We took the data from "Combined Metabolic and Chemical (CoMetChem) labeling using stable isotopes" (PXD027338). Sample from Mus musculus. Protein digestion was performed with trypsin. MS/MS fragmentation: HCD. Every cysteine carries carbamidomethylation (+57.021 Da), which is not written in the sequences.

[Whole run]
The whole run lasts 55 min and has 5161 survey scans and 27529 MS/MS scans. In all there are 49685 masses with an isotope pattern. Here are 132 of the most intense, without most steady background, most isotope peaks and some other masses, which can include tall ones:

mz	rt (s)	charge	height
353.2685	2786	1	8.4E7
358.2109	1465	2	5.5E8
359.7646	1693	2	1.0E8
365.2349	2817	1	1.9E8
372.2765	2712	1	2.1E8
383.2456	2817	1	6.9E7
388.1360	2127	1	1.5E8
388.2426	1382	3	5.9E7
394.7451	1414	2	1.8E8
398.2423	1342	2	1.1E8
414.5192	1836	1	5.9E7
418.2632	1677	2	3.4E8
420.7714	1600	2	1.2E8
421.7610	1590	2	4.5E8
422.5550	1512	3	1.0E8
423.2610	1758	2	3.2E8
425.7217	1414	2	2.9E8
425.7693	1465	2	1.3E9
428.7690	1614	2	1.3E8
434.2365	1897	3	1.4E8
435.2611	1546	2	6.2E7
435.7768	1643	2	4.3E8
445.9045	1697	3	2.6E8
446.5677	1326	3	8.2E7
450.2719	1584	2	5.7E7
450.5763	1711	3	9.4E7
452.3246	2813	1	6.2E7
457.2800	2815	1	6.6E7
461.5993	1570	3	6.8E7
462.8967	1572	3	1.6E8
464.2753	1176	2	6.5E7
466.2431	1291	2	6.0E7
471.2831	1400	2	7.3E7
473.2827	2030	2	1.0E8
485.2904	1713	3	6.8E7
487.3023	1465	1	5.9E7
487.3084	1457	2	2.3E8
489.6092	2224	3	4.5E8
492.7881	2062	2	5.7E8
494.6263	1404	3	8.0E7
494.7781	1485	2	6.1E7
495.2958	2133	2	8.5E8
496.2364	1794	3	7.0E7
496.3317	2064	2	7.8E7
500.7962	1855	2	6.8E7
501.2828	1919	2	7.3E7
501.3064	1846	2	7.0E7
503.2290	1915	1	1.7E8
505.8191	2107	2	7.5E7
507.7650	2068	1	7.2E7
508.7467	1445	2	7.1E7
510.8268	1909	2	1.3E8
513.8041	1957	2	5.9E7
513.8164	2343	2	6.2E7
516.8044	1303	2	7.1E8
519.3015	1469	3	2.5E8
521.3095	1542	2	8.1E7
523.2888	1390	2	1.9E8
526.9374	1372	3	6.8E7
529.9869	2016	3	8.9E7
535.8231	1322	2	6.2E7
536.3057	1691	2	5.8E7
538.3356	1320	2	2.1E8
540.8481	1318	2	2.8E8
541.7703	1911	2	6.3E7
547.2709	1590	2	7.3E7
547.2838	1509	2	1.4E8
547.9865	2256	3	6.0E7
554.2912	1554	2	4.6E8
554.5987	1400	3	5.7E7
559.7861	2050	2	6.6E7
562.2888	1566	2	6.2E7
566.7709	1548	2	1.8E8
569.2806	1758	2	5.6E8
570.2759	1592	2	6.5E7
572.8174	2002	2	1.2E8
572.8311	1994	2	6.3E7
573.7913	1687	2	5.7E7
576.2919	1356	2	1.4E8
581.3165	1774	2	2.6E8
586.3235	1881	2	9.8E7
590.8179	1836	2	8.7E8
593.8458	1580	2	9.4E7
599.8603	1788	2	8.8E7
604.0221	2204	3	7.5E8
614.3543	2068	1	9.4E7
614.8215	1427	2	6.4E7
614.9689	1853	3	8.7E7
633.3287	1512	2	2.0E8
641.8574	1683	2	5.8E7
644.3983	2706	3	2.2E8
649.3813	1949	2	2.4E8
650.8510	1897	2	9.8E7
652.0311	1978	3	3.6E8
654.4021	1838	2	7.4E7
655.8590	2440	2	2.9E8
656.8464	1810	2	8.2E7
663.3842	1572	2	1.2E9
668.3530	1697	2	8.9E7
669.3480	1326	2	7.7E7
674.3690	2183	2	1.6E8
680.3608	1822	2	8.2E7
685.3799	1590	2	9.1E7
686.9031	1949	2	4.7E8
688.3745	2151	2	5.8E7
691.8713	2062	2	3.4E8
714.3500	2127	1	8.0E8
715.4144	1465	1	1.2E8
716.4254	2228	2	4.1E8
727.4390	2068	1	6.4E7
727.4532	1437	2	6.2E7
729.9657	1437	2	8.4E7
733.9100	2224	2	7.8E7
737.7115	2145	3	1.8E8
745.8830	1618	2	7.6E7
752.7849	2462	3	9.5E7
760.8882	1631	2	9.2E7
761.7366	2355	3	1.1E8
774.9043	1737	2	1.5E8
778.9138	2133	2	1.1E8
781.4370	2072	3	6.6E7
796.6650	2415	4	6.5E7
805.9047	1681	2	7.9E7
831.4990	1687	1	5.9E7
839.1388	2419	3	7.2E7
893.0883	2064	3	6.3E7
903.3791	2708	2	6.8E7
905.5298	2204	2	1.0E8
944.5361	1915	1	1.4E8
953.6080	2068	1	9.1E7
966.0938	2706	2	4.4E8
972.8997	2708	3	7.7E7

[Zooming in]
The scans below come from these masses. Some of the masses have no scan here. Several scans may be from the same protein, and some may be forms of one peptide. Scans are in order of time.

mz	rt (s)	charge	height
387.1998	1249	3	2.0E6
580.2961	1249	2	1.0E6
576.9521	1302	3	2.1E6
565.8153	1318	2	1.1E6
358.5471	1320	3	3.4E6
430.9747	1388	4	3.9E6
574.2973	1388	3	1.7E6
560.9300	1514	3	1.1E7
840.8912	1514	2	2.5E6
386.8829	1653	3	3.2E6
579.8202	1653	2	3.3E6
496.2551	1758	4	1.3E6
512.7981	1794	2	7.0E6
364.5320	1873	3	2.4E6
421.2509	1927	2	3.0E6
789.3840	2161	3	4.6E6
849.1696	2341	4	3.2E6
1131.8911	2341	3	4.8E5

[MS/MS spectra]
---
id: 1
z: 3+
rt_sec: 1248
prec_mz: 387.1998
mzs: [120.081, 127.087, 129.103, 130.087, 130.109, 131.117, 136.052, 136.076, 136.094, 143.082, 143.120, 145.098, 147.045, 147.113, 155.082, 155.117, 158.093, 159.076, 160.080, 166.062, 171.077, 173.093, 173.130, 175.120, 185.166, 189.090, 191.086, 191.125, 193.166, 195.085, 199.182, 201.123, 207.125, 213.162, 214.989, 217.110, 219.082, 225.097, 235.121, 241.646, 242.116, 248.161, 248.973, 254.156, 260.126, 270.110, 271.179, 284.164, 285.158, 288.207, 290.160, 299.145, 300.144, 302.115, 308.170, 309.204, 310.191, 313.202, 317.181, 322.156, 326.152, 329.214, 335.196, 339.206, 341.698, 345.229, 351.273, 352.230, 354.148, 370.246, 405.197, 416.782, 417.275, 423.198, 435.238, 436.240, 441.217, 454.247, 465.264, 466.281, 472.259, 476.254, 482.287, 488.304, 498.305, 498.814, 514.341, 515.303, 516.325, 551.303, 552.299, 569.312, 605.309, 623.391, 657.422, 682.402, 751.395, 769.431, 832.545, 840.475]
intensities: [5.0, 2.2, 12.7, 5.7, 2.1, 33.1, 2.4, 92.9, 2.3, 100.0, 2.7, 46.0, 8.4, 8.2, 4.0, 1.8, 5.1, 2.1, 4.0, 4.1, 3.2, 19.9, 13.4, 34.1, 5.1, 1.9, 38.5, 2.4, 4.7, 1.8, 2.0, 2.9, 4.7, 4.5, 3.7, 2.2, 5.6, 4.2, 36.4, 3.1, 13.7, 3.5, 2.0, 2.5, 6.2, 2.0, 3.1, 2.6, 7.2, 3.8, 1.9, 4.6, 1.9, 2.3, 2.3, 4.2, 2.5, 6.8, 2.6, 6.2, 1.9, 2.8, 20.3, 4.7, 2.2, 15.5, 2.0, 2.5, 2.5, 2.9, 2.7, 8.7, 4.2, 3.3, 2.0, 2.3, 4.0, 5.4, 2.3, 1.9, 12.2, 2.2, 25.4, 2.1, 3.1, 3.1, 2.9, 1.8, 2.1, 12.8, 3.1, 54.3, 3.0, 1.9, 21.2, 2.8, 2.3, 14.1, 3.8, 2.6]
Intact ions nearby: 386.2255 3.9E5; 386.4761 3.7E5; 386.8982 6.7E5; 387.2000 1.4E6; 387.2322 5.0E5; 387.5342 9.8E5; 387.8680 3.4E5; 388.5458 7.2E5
Fragment assignments: 129.103: y1-H2O; 130.087: y1-NH3; 147.113: y1; 191.086: a2; 219.082: b2; 242.116: internal TAS-H2O; 248.161: y2; 260.126: internal TAS; 285.158: y5++; 302.115: b3-H2O; 317.181: y3-H2O; 322.156: internal PHS; 326.152: internal HST; 335.196: y3; 341.698: y6++; 435.238: internal SLPH; 454.247: y4-H2O; 472.259: y4; 551.303: y5-H2O; 569.312: y5; 682.402: y6; 769.431: y7; 840.475: y8
Possible peptides:
1) SMTASLPHSTK [secure, 99%]

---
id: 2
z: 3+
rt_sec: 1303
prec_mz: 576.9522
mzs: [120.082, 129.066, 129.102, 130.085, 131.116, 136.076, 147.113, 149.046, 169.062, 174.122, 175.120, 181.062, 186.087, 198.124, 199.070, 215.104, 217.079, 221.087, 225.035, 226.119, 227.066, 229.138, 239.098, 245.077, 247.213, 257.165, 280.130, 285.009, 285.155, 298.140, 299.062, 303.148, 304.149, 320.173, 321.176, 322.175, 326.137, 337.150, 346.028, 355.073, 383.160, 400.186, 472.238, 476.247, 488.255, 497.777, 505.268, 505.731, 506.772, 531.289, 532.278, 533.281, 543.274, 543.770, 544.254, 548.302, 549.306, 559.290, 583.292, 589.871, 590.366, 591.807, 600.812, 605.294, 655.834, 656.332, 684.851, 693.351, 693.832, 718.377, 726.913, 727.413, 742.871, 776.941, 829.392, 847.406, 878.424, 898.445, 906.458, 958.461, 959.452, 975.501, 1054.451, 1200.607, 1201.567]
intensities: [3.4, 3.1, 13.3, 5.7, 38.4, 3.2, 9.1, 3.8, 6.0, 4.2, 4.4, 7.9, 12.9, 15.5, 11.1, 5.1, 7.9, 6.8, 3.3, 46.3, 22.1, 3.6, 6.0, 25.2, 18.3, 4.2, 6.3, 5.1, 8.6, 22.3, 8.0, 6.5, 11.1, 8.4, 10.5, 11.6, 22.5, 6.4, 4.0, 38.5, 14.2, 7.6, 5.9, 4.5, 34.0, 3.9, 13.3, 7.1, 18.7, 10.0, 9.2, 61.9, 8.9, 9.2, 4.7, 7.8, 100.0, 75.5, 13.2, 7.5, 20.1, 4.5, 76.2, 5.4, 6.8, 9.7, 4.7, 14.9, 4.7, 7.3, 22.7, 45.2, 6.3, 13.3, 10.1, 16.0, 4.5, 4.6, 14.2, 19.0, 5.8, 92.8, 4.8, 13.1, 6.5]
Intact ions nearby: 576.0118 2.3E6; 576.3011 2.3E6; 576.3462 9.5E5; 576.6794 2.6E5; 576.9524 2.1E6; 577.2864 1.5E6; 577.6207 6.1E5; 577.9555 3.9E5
Fragment assignments: 120.082: immonium F; 129.102: y1-H2O; 130.085: y1-NH3; 147.113: y1; 217.079: a2; 227.066: b2-H2O; 245.077: b2; 285.155: internal VGQ; 326.137: b3-H2O; 383.160: b4-H2O; 400.186: internal DVGQ; 488.255: y8++; 543.274: y9-H2O++; 543.770: y9-NH3++; 591.807: y10-H2O++; 600.812: y10++; 655.834: y11-H2O++; 656.332: y11-NH3++; 693.351: y12++; 958.461: y8-NH3; 975.501: y8; 1200.607: y10
Possible peptides:
1) EDVGQPQPGRENFQK [probable, 90%]

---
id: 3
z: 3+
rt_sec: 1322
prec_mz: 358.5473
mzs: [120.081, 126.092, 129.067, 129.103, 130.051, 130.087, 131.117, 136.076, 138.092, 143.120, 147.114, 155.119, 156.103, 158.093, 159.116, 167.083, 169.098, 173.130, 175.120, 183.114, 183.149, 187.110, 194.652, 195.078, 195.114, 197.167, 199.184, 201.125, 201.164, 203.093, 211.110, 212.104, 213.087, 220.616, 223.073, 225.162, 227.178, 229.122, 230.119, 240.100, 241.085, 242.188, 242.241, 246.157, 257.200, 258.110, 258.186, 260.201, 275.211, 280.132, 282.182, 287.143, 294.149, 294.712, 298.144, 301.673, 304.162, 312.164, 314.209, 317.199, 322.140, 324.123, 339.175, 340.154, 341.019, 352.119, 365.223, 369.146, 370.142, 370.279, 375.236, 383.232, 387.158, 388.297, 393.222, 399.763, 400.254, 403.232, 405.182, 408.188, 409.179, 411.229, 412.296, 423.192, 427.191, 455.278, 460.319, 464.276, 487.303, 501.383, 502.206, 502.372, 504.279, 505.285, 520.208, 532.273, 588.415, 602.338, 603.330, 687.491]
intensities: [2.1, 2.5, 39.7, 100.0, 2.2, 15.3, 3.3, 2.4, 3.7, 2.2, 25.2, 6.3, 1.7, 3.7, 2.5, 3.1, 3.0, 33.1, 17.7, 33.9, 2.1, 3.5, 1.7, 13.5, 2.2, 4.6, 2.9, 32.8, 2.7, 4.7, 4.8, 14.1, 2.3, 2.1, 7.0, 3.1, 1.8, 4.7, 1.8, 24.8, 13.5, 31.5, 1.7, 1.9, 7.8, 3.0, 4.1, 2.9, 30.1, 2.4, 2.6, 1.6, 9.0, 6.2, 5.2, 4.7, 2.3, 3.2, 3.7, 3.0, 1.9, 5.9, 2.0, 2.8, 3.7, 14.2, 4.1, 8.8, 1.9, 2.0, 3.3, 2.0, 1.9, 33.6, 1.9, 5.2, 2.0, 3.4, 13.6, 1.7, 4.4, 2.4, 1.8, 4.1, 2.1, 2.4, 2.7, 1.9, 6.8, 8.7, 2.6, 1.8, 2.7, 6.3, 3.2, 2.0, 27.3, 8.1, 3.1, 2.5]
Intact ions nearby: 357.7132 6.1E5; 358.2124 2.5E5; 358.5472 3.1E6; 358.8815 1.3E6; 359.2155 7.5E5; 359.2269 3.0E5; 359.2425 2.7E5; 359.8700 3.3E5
Fragment assignments: 129.103: y1-H2O; 130.087: y1-NH3; 147.114: y1; 194.652: y3++; 230.119: a2; 240.100: b2-H2O; 241.085: b2-NH3; 257.200: y2-H2O; 258.110: b2; 258.186: y2-NH3; 275.211: y2; 294.712: y5++; 314.209: internal SIL; 369.146: b3-H2O; 387.158: b3; 388.297: y3; 399.763: y7-H2O++; 400.254: y7-NH3++; 501.383: y4; 588.415: y5; 687.491: y6
Possible peptides:
1) EQEVSILKK [probable, 95%]

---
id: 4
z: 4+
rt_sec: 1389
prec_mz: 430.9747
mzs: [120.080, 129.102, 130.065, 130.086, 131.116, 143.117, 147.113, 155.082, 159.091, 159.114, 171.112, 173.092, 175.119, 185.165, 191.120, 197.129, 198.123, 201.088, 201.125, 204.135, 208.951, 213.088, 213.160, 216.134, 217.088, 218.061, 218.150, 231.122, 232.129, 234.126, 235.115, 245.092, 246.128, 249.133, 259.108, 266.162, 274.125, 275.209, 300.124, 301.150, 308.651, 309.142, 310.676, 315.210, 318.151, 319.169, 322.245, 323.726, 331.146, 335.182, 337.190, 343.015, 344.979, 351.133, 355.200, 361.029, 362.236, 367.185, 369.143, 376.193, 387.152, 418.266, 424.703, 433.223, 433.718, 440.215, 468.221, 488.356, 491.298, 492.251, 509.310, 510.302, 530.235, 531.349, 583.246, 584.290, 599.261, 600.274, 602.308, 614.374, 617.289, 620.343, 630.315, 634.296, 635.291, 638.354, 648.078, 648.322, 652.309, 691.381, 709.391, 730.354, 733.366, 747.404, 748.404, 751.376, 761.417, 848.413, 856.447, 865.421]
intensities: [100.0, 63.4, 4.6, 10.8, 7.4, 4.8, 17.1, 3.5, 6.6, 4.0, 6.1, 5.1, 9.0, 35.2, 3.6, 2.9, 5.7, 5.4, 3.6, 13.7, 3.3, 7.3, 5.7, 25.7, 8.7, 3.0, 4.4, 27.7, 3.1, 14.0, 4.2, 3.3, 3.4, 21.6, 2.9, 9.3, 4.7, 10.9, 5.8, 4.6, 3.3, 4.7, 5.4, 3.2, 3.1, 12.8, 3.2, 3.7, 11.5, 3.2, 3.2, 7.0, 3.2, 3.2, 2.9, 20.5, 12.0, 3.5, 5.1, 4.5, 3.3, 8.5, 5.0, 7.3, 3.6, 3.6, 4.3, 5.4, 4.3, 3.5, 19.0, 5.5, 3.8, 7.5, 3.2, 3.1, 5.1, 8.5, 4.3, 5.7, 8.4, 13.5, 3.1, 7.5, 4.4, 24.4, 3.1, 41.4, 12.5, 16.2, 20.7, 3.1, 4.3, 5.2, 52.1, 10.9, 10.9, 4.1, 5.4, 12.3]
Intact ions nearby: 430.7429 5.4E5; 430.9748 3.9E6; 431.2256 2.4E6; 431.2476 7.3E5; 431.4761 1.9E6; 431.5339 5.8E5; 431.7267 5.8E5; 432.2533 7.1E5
Fragment assignments: 120.080: immonium F; 129.102: y1-H2O; 130.086: y1-NH3; 147.113: y1; 249.133: b2-NH3; 266.162: b2; 275.209: y2; 301.150: internal SVN; 310.676: y5-H2O++; 355.200: y6++; 367.185: b7-H2O++; 376.193: b7++; 387.152: internal PDSS; 424.703: b8-NH3++; 491.298: y4-H2O; 492.251: internal EFSK; 509.310: y4; 620.343: y5-H2O; 634.296: b6-H2O; 638.354: y5; 652.309: b6; 691.381: y6-H2O; 709.391: y6; 733.366: b7-H2O; 751.376: b7; 865.421: b8
Possible peptides:
1) KHPDSSVNFAEFSKK [secure, 99%]

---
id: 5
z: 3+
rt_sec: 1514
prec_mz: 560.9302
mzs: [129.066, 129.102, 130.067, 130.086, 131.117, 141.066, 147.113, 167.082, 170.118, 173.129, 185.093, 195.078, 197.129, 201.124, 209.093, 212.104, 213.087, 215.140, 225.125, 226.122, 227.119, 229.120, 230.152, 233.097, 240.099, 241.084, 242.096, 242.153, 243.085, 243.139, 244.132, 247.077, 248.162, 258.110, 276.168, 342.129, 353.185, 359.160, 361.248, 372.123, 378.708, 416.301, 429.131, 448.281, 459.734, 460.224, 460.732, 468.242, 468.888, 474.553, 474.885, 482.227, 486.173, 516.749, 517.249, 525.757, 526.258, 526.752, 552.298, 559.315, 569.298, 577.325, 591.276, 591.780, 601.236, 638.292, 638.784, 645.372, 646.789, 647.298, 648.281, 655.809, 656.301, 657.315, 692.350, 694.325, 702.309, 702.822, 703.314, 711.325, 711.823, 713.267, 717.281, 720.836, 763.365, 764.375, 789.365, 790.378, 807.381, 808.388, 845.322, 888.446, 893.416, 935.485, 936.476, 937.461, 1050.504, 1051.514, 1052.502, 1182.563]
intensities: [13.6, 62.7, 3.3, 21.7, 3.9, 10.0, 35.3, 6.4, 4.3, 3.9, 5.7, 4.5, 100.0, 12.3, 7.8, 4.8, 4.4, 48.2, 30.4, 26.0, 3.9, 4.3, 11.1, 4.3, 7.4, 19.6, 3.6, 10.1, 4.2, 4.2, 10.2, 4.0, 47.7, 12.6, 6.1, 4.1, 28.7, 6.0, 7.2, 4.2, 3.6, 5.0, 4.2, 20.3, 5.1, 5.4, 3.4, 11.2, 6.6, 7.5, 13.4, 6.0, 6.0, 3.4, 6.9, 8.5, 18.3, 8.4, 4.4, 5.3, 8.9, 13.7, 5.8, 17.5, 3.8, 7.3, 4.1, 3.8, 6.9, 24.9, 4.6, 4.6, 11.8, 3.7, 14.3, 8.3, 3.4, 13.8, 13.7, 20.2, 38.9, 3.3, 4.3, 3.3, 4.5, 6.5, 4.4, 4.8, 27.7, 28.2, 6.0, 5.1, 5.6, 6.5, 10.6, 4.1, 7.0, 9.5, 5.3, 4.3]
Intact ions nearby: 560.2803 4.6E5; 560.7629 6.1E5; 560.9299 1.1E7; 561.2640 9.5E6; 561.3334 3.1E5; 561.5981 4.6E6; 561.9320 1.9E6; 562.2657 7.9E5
Fragment assignments: 129.102: y1-H2O; 130.086: y1-NH3; 147.113: y1; 215.140: a2; 225.125: b2-H2O; 230.152: y2-H2O; 243.139: b2; 248.162: y2; 353.185: b3-H2O; 359.160: internal DKD; 361.248: y3; 448.281: y4; 459.734: y8-NH3++; 468.242: y8++; 482.227: b4-H2O; 516.749: y9-H2O++; 517.249: y9-NH3++; 525.757: y9++; 559.315: y5-H2O; 577.325: y5; 591.276: y10++; 646.789: y11-H2O++; 692.350: y6; 789.365: y7-H2O; 807.381: y7; 808.388: y7 isotope; 935.485: y8; 1050.504: y9
Possible peptides:
1) ELQEMDKDDESLTK [secure, 99%]

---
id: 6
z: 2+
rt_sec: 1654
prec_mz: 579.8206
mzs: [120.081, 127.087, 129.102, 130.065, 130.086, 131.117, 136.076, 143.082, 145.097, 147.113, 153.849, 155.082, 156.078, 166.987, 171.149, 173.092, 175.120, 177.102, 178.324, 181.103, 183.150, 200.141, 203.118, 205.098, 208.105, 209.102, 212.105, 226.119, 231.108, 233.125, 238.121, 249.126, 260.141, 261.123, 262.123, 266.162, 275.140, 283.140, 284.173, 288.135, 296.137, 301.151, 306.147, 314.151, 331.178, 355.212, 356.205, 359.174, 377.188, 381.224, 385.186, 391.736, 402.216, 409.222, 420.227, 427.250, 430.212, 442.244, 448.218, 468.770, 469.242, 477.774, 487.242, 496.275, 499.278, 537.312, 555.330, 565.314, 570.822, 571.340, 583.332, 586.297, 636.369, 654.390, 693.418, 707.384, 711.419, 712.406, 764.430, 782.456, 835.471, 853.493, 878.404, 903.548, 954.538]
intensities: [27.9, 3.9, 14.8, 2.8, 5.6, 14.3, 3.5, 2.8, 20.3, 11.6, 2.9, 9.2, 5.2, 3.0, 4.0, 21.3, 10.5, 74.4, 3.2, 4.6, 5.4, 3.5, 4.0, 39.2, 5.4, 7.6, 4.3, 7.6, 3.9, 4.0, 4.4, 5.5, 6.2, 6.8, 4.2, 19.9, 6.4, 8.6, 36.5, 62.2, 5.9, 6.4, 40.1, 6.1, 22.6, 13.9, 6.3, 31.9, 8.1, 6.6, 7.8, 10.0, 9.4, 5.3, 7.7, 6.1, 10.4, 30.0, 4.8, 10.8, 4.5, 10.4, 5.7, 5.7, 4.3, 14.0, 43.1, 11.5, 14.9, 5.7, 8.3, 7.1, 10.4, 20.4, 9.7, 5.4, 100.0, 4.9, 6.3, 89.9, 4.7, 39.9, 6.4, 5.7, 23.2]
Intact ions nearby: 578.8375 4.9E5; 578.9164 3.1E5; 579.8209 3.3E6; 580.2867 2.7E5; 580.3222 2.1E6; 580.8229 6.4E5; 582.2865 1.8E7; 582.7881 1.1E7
Fragment assignments: 120.081: immonium F; 129.102: y1-H2O; 130.086: y1-NH3; 143.082: internal AA; 145.097: internal TA-CO; 147.113: y1; 155.082: internal TA-H2O; 173.092: internal TA; 177.102: a2; 205.098: b2; 249.126: internal FT; 266.162: y2-H2O; 284.173: y2; 288.135: b3-H2O; 296.137: internal SAH; 301.151: internal TAAG; 306.147: b3; 355.212: y3; 359.174: b4-H2O; 377.188: b4; 391.736: y8++; 409.222: internal LSAH; 420.227: a5; 427.250: y9++; 430.212: b5-H2O; 442.244: y4; 448.218: b5; 468.770: y10-H2O++; 477.774: y10++; 537.312: y5-H2O; 555.330: y5; 570.822: p-H2O++; 586.297: b7-H2O; 654.390: y6; 693.418: y7-H2O; 711.419: y7; 782.456: y8; 835.471: y9-H2O; 853.493: y9; 954.538: y10
Possible peptides:
1) GFTAAGVLSAHK [secure, 99%]

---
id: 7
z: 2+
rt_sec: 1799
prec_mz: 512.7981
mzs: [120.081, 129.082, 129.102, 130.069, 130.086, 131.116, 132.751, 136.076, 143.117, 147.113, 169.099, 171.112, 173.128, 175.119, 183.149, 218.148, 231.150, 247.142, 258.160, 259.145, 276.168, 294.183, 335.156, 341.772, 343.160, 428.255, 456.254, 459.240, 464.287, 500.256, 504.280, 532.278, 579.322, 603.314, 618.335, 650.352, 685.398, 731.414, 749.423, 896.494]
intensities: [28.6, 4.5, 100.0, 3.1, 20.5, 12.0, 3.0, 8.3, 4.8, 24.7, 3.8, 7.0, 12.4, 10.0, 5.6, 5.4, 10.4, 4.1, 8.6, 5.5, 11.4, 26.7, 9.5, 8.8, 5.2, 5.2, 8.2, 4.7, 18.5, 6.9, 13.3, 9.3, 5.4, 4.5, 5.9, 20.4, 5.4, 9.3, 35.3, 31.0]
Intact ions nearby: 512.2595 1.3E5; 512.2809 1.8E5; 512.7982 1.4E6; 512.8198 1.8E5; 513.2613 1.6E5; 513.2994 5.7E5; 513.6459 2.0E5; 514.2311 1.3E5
Fragment assignments: 120.081: immonium F; 129.102: y1-H2O; 130.086: y1-NH3; 143.117: internal VA-CO; 147.113: y1; 171.112: internal VA; 258.160: b2-H2O; 259.145: b2-NH3; 276.168: b2; 294.183: y2; 343.160: internal VADG; 464.287: y4; 504.280: p-NH3++; 579.322: y5; 618.335: b6; 650.352: y6; 731.414: b7; 749.423: y7; 896.494: y8
Possible peptides:
1) KFVADGIFK [secure, 99%]

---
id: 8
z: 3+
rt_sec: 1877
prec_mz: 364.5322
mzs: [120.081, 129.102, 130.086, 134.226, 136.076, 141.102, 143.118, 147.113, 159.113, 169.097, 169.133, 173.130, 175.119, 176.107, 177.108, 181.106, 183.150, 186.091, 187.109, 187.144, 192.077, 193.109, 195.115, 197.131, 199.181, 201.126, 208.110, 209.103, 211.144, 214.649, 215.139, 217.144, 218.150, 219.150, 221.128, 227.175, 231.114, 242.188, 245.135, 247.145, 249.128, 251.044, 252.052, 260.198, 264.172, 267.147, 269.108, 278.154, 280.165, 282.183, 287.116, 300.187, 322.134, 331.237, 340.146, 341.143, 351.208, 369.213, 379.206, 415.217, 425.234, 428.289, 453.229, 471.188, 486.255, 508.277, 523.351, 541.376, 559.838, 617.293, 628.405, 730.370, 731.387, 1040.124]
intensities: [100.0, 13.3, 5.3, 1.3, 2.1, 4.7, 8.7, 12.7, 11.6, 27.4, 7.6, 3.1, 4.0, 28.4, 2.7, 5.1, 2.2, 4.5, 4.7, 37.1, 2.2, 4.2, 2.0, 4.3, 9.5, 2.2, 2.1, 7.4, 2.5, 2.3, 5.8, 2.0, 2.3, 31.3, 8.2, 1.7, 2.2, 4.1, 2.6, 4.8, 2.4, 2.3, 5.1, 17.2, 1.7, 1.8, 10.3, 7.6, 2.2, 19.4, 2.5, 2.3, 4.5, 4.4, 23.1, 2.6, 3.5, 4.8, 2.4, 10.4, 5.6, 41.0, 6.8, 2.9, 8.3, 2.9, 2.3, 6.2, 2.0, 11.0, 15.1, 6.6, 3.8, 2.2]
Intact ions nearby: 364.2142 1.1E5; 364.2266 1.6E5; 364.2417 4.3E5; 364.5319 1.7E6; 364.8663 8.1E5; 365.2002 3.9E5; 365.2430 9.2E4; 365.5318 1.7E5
Fragment assignments: 120.081: immonium F; 129.102: y1-H2O; 130.086: y1-NH3; 147.113: y1; 208.110: y3++; 221.128: a2; 231.114: b2-H2O; 249.128: b2; 278.154: y2; 340.146: internal MAH; 415.217: y3; 453.229: internal IMAH; 471.188: internal MAHM; 486.255: y4; 617.293: y5; 730.370: y6
Possible peptides:
1) FTIIMAHMK [secure, 99%]

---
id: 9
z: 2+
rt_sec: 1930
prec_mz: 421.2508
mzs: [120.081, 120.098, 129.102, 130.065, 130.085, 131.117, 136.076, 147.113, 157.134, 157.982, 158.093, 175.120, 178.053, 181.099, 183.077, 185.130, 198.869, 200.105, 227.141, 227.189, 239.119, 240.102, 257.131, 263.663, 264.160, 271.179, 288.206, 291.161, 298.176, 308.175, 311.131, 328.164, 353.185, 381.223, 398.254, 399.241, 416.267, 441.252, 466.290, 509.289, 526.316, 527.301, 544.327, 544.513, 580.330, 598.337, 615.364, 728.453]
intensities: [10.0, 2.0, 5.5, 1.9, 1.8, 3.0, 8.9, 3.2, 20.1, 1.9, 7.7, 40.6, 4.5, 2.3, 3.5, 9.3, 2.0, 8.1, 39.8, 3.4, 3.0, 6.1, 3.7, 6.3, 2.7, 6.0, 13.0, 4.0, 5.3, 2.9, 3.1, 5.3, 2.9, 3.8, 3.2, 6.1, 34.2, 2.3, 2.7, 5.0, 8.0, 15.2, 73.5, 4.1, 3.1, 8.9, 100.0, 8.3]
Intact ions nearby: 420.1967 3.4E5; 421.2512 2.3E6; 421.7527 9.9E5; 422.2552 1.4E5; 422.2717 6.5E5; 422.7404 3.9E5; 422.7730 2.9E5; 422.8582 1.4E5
Fragment assignments: 157.134: internal LA-CO; 158.093: y1-NH3; 175.120: y1; 185.130: internal LA; 200.105: internal AQ; 227.141: b2; 271.179: y2-NH3; 288.206: y2; 298.176: b3; 328.164: internal AQQ; 398.254: y3-H2O; 399.241: y3-NH3; 416.267: y3; 441.252: internal LAQQ; 526.316: y4-H2O; 527.301: y4-NH3; 544.327: y4; 598.337: y5-NH3; 615.364: y5; 728.453: y6
Possible peptides:
1) [+42.0106]-ALAQQLR [secure, 99%]

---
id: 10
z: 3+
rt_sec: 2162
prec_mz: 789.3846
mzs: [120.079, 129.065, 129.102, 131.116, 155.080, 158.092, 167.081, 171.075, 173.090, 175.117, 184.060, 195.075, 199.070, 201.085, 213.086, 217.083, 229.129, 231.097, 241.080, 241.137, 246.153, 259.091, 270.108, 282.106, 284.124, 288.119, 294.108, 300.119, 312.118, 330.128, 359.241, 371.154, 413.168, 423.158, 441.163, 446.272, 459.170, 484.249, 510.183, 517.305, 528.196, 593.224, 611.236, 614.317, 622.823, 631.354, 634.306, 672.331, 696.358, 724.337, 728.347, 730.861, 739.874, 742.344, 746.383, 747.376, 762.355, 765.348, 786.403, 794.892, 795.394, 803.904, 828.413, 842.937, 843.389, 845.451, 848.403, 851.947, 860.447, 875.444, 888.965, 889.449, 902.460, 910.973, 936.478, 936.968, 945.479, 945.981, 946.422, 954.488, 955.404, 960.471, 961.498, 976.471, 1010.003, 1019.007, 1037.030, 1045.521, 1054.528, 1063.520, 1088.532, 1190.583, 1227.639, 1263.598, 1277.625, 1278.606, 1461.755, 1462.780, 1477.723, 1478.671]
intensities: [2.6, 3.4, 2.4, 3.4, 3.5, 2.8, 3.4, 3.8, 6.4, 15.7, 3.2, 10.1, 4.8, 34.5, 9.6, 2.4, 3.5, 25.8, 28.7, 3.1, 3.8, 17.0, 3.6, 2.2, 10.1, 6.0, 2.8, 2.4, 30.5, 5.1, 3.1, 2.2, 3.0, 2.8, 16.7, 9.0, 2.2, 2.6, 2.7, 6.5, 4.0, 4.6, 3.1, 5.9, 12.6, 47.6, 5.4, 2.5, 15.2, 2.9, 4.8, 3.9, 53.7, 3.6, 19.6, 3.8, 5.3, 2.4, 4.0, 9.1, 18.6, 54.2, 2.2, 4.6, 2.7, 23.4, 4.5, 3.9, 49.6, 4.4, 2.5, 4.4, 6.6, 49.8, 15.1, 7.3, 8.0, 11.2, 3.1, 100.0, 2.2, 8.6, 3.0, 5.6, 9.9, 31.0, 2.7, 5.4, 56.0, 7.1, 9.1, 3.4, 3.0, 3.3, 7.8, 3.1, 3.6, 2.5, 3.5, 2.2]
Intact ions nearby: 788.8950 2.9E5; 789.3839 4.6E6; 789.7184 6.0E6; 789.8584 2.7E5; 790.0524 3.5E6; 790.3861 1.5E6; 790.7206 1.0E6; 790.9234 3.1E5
Fragment assignments: 120.079: immonium F; 158.092: y1-NH3; 175.117: y1; 199.070: internal ES-H2O; 217.083: internal ES; 229.129: y2-NH3; 231.097: a2; 241.080: b2-H2O; 246.153: y2; 259.091: b2; 270.108: internal AES-H2O; 288.119: internal AES; 312.118: b3-H2O; 330.128: b3; 359.241: y3; 441.163: b4-H2O; 446.272: y4; 459.170: b4; 517.305: y5; 528.196: b5-H2O; 614.317: y6-NH3; 622.823: y11++; 631.354: y6; 696.358: y12++; 730.861: y13-H2O++; 739.874: y13++; 746.383: y7; 794.892: y14-H2O++; 795.394: y14-NH3++; 803.904: y14++; 828.413: y8-NH3; 845.451: y8; 860.447: y15++; 902.460: y16-NH3++; 910.973: y16++; 945.479: y17-H2O++; 945.981: y17-NH3++; 954.488: y17++; 960.471: y9; 1010.003: y18-H2O++; 1019.007: y18++; 1045.521: y19-H2O++; 1054.528: y19++; 1088.532: y10; 1278.606: b11
Possible peptides:
1) EEAESTLQSFRQDVDNASLAR [secure, 99%]

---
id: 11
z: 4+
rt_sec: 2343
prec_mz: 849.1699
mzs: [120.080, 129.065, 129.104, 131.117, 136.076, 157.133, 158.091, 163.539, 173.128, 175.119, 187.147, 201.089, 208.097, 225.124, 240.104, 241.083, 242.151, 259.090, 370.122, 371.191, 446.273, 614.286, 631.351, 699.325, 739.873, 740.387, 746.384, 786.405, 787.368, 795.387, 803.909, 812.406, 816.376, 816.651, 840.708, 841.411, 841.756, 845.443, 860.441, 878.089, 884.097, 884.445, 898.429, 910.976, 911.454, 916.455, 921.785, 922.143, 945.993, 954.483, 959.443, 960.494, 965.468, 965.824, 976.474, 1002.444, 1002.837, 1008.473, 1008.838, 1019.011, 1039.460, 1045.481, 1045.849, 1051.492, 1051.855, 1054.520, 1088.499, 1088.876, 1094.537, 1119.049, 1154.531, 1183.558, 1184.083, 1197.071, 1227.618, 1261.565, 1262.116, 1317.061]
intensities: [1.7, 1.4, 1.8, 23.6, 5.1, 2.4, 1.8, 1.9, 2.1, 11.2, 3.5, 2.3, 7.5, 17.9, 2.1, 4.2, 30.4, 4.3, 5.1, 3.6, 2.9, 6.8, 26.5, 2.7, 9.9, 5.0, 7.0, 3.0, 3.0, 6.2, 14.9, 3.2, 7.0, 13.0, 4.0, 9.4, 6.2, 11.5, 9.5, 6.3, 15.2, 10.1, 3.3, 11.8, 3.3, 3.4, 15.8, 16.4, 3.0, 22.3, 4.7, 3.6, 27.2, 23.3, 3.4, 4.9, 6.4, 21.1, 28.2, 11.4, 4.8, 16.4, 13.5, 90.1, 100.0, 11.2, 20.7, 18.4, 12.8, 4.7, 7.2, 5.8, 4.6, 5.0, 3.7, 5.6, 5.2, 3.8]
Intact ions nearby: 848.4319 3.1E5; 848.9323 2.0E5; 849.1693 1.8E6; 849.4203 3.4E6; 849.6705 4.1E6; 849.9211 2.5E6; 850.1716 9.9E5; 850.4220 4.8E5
Relative to scan 10, the neutral mass is about 1027.52 Da heavier. The peaks in common include scan 10's y8, y13++, y14++, y15++, y16++, y17++, y18++ and y19++.
Fragment assignments: 120.080: immonium F; 158.091: y1-NH3; 175.119: y1; 201.089: internal EA; 225.124: b2-NH3; 241.083: internal EE-H2O; 242.151: b2; 259.090: internal EE; 371.191: b3; 446.273: y4; 631.351: y6; 739.873: y13++; 746.384: y7; 787.368: b13++; 795.387: y14-NH3++; 803.909: y14++; 841.411: y22+++; 845.443: y8; 860.441: y15++; 884.097: y23+++; 910.976: y16++; 921.785: b23+++; 954.483: y17++; 965.468: y25+++; 1008.473: y26+++; 1019.011: y18++; 1051.492: y27+++; 1054.520: y19++; 1119.049: y20++; 1183.558: y21++; 1227.618: y11-NH3
Possible peptides:
1) LQEEMLQREEAESTLQSFRQDVDNASLAR [secure, 99%]

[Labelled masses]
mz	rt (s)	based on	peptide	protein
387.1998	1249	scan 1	SMTASLPHSTK	Msr1
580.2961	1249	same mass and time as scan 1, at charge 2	SMTASLPHSTK	Msr1
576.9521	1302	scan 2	EDVGQPQPGRENFQK	Tagln2
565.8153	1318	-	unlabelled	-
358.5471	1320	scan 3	EQEVSILKK	Myh9
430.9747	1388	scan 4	KHPDSSVNFAEFSKK	Hmgb2
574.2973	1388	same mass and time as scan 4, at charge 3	KHPDSSVNFAEFSKK	Hmgb2
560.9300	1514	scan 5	ELQEMDKDDESLTK	Arhgdib
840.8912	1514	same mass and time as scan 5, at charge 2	ELQEMDKDDESLTK	Arhgdib
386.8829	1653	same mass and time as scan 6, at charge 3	GFTAAGVLSAHK	Pycr2
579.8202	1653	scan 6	GFTAAGVLSAHK	Pycr2
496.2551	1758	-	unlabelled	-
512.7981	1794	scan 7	KFVADGIFK	Rps3
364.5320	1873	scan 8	FTIIMAHMK	Msr1
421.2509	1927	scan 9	[+42.0106]-ALAQQLR	Ncf4 (or a close relative)
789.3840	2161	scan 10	EEAESTLQSFRQDVDNASLAR	Vim
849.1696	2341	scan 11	LQEEMLQREEAESTLQSFRQDVDNASLAR	Vim
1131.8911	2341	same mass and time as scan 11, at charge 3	LQEEMLQREEAESTLQSFRQDVDNASLAR	Vim

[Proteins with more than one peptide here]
- Scans 1 and 8: 2 peptides of Macrophage scavenger receptor types I and II (Msr1, Q3U2C3). These scans cover residues 32-42 and 115-123 of its 354 residues.
- Scans 10 and 11: 2 peptides of Vimentin (Vim, P20152). These scans cover residues 189-217 of its 466 residues.